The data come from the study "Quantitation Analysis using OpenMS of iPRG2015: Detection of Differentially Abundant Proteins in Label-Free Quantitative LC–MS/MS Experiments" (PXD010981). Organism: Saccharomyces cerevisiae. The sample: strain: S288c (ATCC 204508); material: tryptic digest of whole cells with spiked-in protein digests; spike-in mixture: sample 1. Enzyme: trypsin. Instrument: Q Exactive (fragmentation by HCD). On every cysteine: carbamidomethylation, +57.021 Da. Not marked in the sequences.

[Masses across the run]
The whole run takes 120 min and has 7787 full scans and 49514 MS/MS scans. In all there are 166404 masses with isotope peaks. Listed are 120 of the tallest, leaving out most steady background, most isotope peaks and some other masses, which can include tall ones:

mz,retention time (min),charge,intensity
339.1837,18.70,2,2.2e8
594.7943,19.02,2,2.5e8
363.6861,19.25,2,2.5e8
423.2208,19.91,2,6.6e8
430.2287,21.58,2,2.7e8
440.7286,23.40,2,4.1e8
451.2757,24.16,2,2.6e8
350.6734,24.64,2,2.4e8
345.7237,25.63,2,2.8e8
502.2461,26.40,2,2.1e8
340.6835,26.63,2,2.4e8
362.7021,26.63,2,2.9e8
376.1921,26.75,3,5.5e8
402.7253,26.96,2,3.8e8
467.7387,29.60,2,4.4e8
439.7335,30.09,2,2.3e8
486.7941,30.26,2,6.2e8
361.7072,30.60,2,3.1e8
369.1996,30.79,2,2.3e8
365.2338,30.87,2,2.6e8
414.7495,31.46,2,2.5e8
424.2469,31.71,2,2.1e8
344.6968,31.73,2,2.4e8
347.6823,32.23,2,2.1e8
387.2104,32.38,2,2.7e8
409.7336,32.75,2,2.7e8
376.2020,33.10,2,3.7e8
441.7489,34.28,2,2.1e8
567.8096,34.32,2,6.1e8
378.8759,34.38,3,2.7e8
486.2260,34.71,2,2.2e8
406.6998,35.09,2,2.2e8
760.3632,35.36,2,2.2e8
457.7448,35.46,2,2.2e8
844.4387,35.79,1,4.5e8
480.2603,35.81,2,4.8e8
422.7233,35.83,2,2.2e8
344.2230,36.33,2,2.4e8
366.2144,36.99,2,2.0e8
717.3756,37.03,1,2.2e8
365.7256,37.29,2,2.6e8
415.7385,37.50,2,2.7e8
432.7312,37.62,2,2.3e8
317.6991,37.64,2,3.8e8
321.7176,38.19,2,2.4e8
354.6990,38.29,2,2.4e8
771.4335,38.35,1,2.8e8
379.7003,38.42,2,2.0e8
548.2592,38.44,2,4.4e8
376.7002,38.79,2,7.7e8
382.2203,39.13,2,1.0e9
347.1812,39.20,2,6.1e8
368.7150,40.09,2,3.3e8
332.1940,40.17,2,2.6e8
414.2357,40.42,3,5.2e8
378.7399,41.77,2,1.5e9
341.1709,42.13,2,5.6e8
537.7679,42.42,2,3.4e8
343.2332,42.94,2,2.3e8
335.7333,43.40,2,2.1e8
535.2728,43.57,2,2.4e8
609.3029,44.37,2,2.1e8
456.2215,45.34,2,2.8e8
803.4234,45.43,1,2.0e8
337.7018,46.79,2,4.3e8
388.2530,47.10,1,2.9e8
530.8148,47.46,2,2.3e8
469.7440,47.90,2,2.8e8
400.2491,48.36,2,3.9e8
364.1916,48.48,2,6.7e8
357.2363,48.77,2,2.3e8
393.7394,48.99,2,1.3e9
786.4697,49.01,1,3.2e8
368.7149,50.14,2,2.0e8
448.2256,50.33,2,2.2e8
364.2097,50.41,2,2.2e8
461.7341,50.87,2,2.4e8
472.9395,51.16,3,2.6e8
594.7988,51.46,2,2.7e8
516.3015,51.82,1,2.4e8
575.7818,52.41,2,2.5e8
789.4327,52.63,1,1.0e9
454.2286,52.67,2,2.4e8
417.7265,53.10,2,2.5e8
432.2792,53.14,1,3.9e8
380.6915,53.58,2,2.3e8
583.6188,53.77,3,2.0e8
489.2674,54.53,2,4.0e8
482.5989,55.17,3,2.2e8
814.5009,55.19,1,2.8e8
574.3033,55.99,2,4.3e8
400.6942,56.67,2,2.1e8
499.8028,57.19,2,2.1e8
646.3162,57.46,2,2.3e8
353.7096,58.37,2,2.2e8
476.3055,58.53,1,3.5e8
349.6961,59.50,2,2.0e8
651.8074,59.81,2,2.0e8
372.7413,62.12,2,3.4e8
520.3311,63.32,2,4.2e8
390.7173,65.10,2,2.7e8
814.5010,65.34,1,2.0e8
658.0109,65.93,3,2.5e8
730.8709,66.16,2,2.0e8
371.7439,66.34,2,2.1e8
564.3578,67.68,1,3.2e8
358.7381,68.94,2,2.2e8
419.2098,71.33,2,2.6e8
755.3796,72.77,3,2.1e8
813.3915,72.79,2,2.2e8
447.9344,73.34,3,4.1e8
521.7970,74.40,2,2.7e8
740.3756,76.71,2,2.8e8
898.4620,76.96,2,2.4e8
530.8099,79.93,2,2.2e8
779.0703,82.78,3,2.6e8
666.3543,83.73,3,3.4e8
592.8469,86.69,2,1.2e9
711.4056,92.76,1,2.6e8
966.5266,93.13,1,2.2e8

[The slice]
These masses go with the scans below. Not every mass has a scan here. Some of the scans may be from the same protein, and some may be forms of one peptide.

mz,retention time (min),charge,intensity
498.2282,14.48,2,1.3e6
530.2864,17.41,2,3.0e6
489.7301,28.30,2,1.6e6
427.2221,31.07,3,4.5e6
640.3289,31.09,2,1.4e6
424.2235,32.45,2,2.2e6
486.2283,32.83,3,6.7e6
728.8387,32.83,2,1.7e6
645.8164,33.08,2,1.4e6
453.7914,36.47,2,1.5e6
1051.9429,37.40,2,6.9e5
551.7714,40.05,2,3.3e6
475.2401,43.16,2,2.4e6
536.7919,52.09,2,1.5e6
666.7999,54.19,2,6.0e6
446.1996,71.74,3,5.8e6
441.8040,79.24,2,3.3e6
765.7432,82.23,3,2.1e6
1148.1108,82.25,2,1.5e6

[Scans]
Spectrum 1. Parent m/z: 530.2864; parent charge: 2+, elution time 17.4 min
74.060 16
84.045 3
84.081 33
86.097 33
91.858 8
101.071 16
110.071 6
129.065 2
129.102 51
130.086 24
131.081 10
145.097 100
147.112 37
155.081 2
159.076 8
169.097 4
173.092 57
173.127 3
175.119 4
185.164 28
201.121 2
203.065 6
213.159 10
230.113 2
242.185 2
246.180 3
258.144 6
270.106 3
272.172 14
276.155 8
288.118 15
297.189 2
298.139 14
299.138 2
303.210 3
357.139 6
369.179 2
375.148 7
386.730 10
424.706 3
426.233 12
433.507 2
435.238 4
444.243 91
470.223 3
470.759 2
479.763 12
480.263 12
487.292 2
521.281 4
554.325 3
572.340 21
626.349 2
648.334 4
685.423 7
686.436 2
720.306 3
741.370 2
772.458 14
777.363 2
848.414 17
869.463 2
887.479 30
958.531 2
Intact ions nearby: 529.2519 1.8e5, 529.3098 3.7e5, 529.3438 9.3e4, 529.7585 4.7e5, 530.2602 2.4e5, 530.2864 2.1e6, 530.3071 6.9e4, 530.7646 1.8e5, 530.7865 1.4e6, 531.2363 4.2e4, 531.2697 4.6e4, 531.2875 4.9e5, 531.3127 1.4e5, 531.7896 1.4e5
Peaks accounted for: 147.112 -> y1; 276.155 -> y2; 444.243 -> y4; 572.340 -> y5; 685.423 -> y6; 772.458 -> y7; 386.730 -> y7^2+; 887.479 -> y8; 479.763 -> y9^2+; 173.092 -> b2; 288.118 -> b3; 375.148 -> b4; 129.102 -> y1-18; 130.086 -> y1-17; 258.144 -> y2-18; 426.233 -> y4-18; 554.325 -> y5-18; 869.463 -> y8-18; 435.238 -> y8-18^2+; 470.759 -> y9-18^2+; 155.081 -> b2-18; 270.106 -> b3-18; 357.139 -> b4-18; 470.223 -> b5-18; 74.060 -> a1; 145.097 -> a2; 521.281 -> precursor-18^2+; 169.097 -> internal-PA; 173.127 -> internal-SI-28; 201.121 -> internal-SI; 203.065 -> internal-DS; 242.185 -> internal-IK; 297.189 -> internal-KPA; 298.139 -> internal-PAE; 84.045 -> Imm-E-18; 84.081 -> Imm-K-17; 86.097 -> Imm-L/I; 480.263 -> y9^2+ iso1
Assignment: TADSIKPAEK
Chance of being right: 0.99

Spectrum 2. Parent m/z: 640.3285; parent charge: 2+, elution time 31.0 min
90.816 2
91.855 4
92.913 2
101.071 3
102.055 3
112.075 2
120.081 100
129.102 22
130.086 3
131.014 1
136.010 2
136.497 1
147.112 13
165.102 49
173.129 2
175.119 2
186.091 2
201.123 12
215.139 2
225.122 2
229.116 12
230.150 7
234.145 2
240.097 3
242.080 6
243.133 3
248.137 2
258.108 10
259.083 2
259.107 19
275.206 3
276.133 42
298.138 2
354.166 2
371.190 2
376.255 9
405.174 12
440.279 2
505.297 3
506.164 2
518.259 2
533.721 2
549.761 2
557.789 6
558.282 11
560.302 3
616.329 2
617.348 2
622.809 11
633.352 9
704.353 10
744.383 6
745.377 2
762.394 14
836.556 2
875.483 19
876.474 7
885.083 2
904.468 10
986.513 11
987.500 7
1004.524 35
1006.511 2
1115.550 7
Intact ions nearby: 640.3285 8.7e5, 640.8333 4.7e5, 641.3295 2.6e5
Peaks accounted for: 147.112 -> y1; 275.206 -> y2; 376.255 -> y3; 505.297 -> y4; 633.352 -> y5; 762.394 -> y6; 875.483 -> y7; 1004.524 -> y8; 276.133 -> b2; 405.174 -> b3; 518.259 -> b4; 129.102 -> y1-18; 130.086 -> y1-17; 616.329 -> y5-17; 744.383 -> y6-18; 745.377 -> y6-17; 986.513 -> y8-18; 987.500 -> y8-17; 557.789 -> y9-18^2+; 259.107 -> b2-17; 248.137 -> a2; 215.139 -> internal-EL-28; 225.122 -> internal-EL-18; 230.150 -> internal-TK; 240.097 -> internal-QE-18; 243.133 -> internal-EL; 258.108 -> internal-QE; 371.190 -> internal-QEL; 101.071 -> Imm-Q; 102.055 -> Imm-E; 120.081 -> Imm-F
Assignment: FQELEQETKK
Chance of being right: 0.99

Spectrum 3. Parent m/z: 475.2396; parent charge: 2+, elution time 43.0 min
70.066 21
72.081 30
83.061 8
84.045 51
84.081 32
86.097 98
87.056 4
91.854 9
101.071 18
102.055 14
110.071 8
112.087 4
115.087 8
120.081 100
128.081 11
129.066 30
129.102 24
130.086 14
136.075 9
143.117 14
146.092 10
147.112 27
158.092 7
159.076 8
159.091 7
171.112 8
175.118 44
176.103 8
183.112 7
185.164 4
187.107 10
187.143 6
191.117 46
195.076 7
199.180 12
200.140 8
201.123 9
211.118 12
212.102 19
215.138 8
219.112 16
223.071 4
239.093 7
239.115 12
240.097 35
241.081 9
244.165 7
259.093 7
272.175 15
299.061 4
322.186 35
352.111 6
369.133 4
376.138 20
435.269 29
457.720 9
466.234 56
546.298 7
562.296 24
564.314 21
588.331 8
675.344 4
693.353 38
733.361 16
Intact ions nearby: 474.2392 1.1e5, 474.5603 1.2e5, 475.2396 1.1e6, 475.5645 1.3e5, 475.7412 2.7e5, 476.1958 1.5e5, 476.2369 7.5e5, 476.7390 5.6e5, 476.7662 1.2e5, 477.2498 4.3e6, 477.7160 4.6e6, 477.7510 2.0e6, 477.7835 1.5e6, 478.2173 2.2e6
Peaks accounted for: 175.118 -> y1; 322.186 -> y2; 435.269 -> y3; 564.314 -> y4; 693.353 -> y5; 158.092 -> y1-17; 546.298 -> y4-18; 675.344 -> y5-18; 239.115 -> b2-18; 240.097 -> b2-17; 101.071 -> a1; 466.234 -> precursor-18^2+; 241.081 -> internal-EE-18; 259.093 -> internal-EE; 84.045 -> Imm-E-18; 86.097 -> Imm-L/I; 102.055 -> Imm-E; 112.087 -> Imm-R-17; 120.081 -> Imm-F
Assignment: QQEELFR
Chance of being right: 0.99

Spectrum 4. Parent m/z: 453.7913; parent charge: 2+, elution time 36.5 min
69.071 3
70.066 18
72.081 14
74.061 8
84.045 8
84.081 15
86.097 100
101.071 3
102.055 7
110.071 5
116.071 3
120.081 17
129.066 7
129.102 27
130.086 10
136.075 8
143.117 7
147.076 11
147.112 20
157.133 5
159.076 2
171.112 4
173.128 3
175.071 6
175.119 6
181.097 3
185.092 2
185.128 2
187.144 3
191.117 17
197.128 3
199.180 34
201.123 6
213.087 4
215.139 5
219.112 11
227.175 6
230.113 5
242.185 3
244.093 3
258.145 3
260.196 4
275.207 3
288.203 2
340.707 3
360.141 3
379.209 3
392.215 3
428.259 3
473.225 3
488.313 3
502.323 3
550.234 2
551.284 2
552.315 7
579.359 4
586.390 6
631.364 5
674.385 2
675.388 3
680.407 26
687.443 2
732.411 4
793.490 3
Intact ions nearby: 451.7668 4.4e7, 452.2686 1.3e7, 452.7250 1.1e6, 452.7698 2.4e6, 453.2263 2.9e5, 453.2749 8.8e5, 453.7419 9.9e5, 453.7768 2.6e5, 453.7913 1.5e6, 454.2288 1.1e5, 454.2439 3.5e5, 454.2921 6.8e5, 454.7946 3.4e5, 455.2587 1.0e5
Peaks accounted for: 147.112 -> y1; 579.359 -> y4; 680.407 -> y5; 340.707 -> y5^2+; 793.490 -> y6; 227.175 -> b2; 129.102 -> y1-18; 130.086 -> y1-17; 199.180 -> a2; 187.144 -> internal-IT-28; 197.128 -> internal-IT-18; 215.139 -> internal-IT; 74.061 -> Imm-T; 84.081 -> Imm-K-17; 86.097 -> Imm-L/I; 136.075 -> Imm-Y
Assignment: IITYIRK
Chance of being right: 0.40
Other contenders: LLTYIRK, 0.05
These differ only by I and L, which have the same mass.

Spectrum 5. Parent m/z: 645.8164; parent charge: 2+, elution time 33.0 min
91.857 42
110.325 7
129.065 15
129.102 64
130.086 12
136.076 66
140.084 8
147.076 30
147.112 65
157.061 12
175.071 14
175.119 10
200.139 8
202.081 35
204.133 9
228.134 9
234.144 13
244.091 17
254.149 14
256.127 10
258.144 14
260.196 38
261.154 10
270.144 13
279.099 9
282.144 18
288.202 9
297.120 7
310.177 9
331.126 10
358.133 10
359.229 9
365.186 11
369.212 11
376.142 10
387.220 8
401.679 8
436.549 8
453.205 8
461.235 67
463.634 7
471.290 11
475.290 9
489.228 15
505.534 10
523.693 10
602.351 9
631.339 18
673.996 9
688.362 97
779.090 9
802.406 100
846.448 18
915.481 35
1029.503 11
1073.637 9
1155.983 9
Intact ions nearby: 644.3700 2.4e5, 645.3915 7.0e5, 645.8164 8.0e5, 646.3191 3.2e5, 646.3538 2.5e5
Peaks accounted for: 147.112 -> y1; 461.235 -> y5; 631.339 -> y7; 688.362 -> y8; 802.406 -> y9; 915.481 -> y10; 175.071 -> b2; 376.142 -> b4; 489.228 -> b5; 129.102 -> y1-18; 130.086 -> y1-17; 258.144 -> y2-18; 157.061 -> b2-18; 244.091 -> b3-18; 358.133 -> b4-18; 147.076 -> a2; 129.065 -> internal-GA; 200.139 -> internal-NL-28; 202.081 -> internal-SN; 228.134 -> internal-NL
Assignment: SSSNLNGGLGGAEK
Chance of being right: 0.99

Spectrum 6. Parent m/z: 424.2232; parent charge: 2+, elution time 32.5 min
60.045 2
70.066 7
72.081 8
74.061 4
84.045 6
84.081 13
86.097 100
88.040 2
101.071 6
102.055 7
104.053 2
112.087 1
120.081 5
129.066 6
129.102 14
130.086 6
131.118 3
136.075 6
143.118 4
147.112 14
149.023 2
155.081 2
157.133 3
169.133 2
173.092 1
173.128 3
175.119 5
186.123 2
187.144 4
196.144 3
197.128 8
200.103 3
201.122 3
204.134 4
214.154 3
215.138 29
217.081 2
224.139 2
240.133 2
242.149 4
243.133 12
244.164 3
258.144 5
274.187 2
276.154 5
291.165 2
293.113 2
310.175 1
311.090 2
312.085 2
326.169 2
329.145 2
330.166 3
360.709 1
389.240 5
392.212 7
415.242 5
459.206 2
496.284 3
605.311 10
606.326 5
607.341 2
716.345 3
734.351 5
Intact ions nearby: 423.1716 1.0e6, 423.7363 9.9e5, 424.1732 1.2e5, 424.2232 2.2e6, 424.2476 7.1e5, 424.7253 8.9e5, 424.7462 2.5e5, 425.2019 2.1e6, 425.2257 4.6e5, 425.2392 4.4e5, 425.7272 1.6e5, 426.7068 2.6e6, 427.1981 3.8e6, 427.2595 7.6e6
Peaks accounted for: 147.112 -> y1; 276.154 -> y2; 389.240 -> y3; 605.311 -> y5; 734.351 -> y6; 243.133 -> b2; 459.206 -> b4; 129.102 -> y1-18; 130.086 -> y1-17; 258.144 -> y2-18; 716.345 -> y6-18; 326.169 -> b3-18; 215.138 -> a2; 217.081 -> internal-TD; 330.166 -> internal-TDL; 74.061 -> Imm-T; 84.045 -> Imm-E-18; 84.081 -> Imm-K-17; 86.097 -> Imm-L/I; 88.040 -> Imm-D; 102.055 -> Imm-E
Assignment: LETDLEK
Chance of being right: 0.80

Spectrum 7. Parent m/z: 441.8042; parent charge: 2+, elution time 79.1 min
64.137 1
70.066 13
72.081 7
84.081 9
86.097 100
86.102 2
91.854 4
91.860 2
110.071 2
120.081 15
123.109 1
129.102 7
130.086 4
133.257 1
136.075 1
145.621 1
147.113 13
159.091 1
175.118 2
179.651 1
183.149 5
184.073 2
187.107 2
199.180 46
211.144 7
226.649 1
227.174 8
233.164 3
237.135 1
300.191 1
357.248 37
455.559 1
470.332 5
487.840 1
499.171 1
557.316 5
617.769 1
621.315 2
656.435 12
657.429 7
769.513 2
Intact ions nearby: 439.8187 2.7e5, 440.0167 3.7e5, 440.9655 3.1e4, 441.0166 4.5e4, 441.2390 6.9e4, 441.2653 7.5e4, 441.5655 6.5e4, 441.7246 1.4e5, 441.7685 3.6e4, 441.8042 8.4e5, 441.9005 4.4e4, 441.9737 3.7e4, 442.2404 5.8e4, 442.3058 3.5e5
Peaks accounted for: 147.113 -> y1; 357.248 -> y3; 470.332 -> y4; 656.435 -> y6; 769.513 -> y7; 227.174 -> b2; 129.102 -> y1-18; 130.086 -> y1-17; 199.180 -> a2; 183.149 -> internal-IP-28; 187.107 -> internal-SV; 211.144 -> internal-IP; 300.191 -> internal-LSV; 70.066 -> Imm-P; 72.081 -> Imm-V; 84.081 -> Imm-K-17; 86.097 -> Imm-L/I
Assignment: LLSVIPLK
Chance of being right: 0.98

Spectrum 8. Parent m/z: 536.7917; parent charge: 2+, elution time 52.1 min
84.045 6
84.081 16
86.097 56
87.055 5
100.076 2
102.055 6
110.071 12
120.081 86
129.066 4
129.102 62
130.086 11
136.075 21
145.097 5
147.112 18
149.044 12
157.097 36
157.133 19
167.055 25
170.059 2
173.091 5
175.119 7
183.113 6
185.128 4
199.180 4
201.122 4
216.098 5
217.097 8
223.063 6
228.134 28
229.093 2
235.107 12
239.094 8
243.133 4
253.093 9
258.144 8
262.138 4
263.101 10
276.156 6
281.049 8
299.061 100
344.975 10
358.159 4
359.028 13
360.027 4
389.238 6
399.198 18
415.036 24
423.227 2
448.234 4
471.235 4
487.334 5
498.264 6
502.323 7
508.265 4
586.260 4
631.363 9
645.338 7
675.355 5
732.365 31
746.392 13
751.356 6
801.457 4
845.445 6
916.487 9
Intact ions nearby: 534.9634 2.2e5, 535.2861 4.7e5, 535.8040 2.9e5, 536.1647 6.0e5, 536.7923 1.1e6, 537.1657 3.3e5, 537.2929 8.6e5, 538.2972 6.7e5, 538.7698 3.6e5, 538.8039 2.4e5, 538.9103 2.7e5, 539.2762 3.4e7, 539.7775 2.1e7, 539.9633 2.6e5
Peaks accounted for: 147.112 -> y1; 262.138 -> y2; 399.198 -> y3; 498.264 -> y4; 645.338 -> y5; 732.365 -> y6; 845.445 -> y7; 423.227 -> y7^2+; 916.487 -> y8; 157.097 -> b2; 228.134 -> b3; 130.086 -> y1-17; 129.102 -> a2; 157.133 -> internal-AI-28; 183.113 -> internal-IS-18; 185.128 -> internal-AI; 201.122 -> internal-IS; 217.097 -> internal-SF-18; 235.107 -> internal-SF; 253.093 -> internal-HD; 471.235 -> internal-SFVH; 84.081 -> Imm-K-17; 86.097 -> Imm-L/I; 110.071 -> Imm-H; 120.081 -> Imm-F
Assignment: GVAISFVHDK
Chance of being right: 0.99

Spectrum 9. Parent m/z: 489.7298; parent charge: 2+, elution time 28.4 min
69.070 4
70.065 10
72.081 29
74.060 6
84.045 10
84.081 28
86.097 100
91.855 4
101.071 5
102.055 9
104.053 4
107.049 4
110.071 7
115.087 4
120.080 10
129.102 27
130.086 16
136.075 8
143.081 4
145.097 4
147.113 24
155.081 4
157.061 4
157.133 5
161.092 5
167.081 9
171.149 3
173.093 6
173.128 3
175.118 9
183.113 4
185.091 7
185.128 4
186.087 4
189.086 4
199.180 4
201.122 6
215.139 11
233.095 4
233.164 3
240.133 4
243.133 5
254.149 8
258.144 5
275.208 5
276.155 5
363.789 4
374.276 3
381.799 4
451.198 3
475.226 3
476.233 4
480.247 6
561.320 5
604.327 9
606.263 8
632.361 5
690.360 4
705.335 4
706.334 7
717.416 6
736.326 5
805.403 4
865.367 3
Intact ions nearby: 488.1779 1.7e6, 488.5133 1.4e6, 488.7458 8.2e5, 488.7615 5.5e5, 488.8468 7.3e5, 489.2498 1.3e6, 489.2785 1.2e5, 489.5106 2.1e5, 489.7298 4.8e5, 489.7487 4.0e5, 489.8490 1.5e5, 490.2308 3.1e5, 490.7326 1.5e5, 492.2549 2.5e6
Peaks accounted for: 147.113 -> y1; 451.198 -> y4; 736.326 -> y7; 865.367 -> y8; 243.133 -> b2; 129.102 -> y1-18; 130.086 -> y1-17; 215.139 -> a2; 84.045 -> Imm-E-18; 84.081 -> Imm-K-17; 86.097 -> Imm-L/I; 102.055 -> Imm-E
Assignment: IEDGICSGK
Chance of being right: 0.98

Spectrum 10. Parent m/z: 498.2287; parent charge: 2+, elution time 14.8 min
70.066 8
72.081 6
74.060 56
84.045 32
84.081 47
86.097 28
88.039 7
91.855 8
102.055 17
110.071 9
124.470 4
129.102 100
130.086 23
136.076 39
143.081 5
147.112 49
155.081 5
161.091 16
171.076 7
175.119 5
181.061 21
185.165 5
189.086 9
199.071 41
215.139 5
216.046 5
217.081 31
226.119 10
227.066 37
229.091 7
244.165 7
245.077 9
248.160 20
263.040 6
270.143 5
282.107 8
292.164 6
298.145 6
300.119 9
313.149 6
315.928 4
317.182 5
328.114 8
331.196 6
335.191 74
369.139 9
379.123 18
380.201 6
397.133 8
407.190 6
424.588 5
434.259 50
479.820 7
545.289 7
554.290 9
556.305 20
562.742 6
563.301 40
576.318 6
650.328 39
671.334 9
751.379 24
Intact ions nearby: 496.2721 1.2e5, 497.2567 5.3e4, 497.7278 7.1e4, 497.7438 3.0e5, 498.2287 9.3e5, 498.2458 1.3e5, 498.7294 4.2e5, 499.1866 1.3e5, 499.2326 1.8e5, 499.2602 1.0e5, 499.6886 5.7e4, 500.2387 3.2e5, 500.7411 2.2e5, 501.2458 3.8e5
Peaks accounted for: 147.112 -> y1; 248.160 -> y2; 335.191 -> y3; 434.259 -> y4; 563.301 -> y5; 650.328 -> y6; 751.379 -> y7; 245.077 -> b2; 129.102 -> y1-18; 130.086 -> y1-17; 317.182 -> y3-18; 545.289 -> y5-18; 227.066 -> b2-18; 328.114 -> b3-18; 102.055 -> a1; 217.081 -> a2; 161.091 -> internal-TS-28; 171.076 -> internal-TS-18; 189.086 -> internal-TS; 72.081 -> Imm-V; 74.060 -> Imm-T; 84.045 -> Imm-E-18; 84.081 -> Imm-K-17; 88.039 -> Imm-D
Assignment: EDTSEVSTK
Chance of being right: 0.99

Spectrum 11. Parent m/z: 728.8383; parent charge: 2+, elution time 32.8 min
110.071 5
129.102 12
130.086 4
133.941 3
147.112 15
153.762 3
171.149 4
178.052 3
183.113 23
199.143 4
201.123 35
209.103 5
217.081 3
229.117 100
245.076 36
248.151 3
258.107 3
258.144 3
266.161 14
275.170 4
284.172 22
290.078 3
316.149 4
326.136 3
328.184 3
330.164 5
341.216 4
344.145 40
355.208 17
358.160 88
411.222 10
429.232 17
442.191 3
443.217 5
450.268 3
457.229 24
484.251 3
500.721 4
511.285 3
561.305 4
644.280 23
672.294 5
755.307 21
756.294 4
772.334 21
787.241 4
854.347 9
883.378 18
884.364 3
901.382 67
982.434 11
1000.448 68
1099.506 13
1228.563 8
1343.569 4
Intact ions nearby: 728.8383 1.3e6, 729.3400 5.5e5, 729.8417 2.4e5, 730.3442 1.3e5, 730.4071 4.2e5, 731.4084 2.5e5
Peaks accounted for: 147.112 -> y1; 284.172 -> y2; 355.208 -> y3; 484.251 -> y4; 644.280 -> y5; 772.334 -> y6; 901.382 -> y7; 1000.448 -> y8; 500.721 -> y8^2+; 1099.506 -> y9; 1228.563 -> y10; 1343.569 -> y11; 672.294 -> y11^2+; 229.117 -> b2; 358.160 -> b3; 457.229 -> b4; 129.102 -> y1-18; 130.086 -> y1-17; 266.161 -> y2-18; 755.307 -> y6-17; 883.378 -> y7-18; 884.364 -> y7-17; 442.191 -> y7-18^2+; 982.434 -> y8-18; 201.123 -> a2; 330.164 -> a3; 429.232 -> a4; 171.149 -> internal-VV-28; 199.143 -> internal-VV; 209.103 -> internal-AH; 217.081 -> internal-DE-28; 245.076 -> internal-DE; 258.107 -> internal-EQ; 290.078 -> internal-CE; 326.136 -> internal-DEV-18; 328.184 -> internal-EVV; 344.145 -> internal-DEV; 110.071 -> Imm-H
Assignment: IDEVVEQCEAHK
Chance of being right: 0.99

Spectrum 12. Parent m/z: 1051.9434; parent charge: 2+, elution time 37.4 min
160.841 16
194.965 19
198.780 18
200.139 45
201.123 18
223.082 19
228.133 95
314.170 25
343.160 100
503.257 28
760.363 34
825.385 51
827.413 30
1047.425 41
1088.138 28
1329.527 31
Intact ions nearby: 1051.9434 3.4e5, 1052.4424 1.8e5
Peaks accounted for: 503.257 -> y4; 760.363 -> y6; 1047.425 -> y9; 228.133 -> b2; 343.160 -> b3; 1329.527 -> y12-18; 200.139 -> a2
Assignment: NIDIEGNGNEDGDQENNQK
Chance of being right: 0.90

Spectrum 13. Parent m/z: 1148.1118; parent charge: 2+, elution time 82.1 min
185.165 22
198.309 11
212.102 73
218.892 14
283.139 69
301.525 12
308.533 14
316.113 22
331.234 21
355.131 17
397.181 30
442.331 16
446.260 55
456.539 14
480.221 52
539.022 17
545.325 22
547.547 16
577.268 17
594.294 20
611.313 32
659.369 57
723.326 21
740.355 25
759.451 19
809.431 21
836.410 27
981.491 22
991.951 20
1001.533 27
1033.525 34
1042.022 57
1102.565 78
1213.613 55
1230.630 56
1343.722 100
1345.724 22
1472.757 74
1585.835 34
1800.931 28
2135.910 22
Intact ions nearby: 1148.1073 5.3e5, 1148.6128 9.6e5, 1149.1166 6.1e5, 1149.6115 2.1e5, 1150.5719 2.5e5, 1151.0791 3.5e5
Peaks accounted for: 331.234 -> y3; 446.260 -> y4; 545.325 -> y5; 659.369 -> y6; 1001.533 -> y9; 1102.565 -> y10; 1230.630 -> y11; 1343.722 -> y12; 1472.757 -> y13; 1585.835 -> y14; 1800.931 -> y16; 1042.022 -> y19^2+; 1213.613 -> y11-17; 1033.525 -> y19-17^2+; 185.165 -> a2; 212.102 -> internal-PN; 283.139 -> internal-PNA; 397.181 -> internal-PNAN; 611.313 -> internal-PNANTL
Assignment: IVPNANTLELQTNEVNVDAIK
Chance of being right: 0.99

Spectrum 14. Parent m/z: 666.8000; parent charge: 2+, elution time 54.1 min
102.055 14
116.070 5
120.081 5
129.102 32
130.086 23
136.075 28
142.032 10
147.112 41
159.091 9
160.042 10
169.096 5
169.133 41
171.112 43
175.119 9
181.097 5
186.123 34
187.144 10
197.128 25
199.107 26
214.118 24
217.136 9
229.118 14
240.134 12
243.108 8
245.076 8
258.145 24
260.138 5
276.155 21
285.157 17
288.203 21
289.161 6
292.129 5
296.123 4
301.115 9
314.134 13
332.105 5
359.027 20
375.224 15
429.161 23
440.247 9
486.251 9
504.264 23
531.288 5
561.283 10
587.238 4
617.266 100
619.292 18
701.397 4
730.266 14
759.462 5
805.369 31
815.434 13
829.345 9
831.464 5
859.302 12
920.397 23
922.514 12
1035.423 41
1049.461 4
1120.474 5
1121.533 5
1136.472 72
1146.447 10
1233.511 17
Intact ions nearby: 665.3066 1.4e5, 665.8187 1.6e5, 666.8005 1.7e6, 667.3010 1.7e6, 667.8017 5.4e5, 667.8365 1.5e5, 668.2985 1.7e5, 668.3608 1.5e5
Peaks accounted for: 147.112 -> y1; 276.155 -> y2; 375.224 -> y3; 504.264 -> y4; 619.292 -> y5; 805.369 -> y6; 920.397 -> y7; 1035.423 -> y8; 1136.472 -> y9; 617.266 -> y10^2+; 197.128 -> b2; 129.102 -> y1-18; 130.086 -> y1-17; 258.145 -> y2-18; 486.251 -> y4-18; 169.133 -> a2; 171.112 -> internal-PT-28; 181.097 -> internal-PT-18; 199.107 -> internal-PT; 229.118 -> internal-EV; 245.076 -> internal-DE; 296.123 -> internal-PTD-18; 314.134 -> internal-PTD; 332.105 -> internal-TDD; 429.161 -> internal-PTDD; 730.266 -> internal-PTDDWD; 102.055 -> Imm-E; 159.091 -> Imm-W
Assignment: VPTDDWDEVEK
Chance of being right: 0.99

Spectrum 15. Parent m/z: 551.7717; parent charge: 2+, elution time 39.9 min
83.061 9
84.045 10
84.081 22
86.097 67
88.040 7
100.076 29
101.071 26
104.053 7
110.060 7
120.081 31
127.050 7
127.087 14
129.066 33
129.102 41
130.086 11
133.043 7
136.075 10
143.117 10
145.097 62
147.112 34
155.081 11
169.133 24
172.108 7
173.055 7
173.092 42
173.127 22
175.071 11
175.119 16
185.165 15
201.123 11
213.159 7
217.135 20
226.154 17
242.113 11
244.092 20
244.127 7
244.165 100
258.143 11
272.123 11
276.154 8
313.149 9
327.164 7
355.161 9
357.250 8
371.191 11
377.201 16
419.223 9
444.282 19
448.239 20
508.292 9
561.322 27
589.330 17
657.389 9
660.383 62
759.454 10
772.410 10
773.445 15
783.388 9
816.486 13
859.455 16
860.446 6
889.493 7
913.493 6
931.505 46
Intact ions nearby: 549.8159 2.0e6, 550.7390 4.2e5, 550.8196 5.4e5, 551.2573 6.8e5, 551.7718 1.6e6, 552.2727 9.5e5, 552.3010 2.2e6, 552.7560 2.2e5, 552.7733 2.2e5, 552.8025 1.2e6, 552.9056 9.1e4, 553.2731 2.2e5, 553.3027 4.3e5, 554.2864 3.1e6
Peaks accounted for: 147.112 -> y1; 244.165 -> y2; 357.250 -> y3; 444.282 -> y4; 657.389 -> y6; 772.410 -> y7; 859.455 -> y8; 129.066 -> b2; 244.092 -> b3; 129.102 -> y1-18; 130.086 -> y1-17; 226.154 -> y2-18; 101.071 -> a2; 84.081 -> Imm-K-17; 86.097 -> Imm-L/I; 88.040 -> Imm-D
Assignment: AGDSDNVSLPK
Chance of being right: 0.99

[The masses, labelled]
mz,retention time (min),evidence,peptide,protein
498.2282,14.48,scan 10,EDTSEVSTK,DBP5
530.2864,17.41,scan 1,TADSIKPAEK,DBP5
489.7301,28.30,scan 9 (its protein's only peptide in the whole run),IEDGICSGK,SSF2 (rests on one peptide)
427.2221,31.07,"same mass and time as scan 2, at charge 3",FQELEQETKK,RVS167
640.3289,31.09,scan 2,FQELEQETKK,RVS167
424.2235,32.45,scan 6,LETDLEK (uncertain),"COY1, if the peptide is right"
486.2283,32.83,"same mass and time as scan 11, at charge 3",IDEVVEQCEAHK,QNS1
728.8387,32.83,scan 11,IDEVVEQCEAHK,QNS1
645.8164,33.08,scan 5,SSSNLNGGLGGAEK,COY1
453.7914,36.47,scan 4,IITYIRK (only a guess),"RVS167 (or a close relative), if the peptide is right"
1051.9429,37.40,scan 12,NIDIEGNGNEDGDQENNQK,COY1
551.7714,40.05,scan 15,AGDSDNVSLPK,NCB2
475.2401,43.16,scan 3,QQEELFR,NCB2
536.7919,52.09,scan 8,GVAISFVHDK,DBP5
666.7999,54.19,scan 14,VPTDDWDEVEK,DBP5
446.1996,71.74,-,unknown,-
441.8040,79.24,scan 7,LLSVIPLK,RRP4
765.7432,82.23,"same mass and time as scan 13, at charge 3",IVPNANTLELQTNEVNVDAIK,DBP5
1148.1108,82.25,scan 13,IVPNANTLELQTNEVNVDAIK,DBP5

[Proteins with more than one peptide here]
- Scans 1, 8, 10, 13 and 14: 5 peptides of ATP-dependent RNA helicase DBP5 (DBP5, P20449). These scans cover residues 22-30, 40-49, 285-305, 434-443 and 464-474 of its 482 residues.
- Scans 3 and 15: 2 peptides of Negative cofactor 2 complex subunit beta (NCB2, Q92317). These scans cover residues 2-12 and 119-125 of its 146 residues.
- Scans 5 and 12: 2 peptides of Protein CASP (COY1, P34237). These scans cover residues 208-226 and 653-666 of its 679 residues. Scan 6 may belong here too.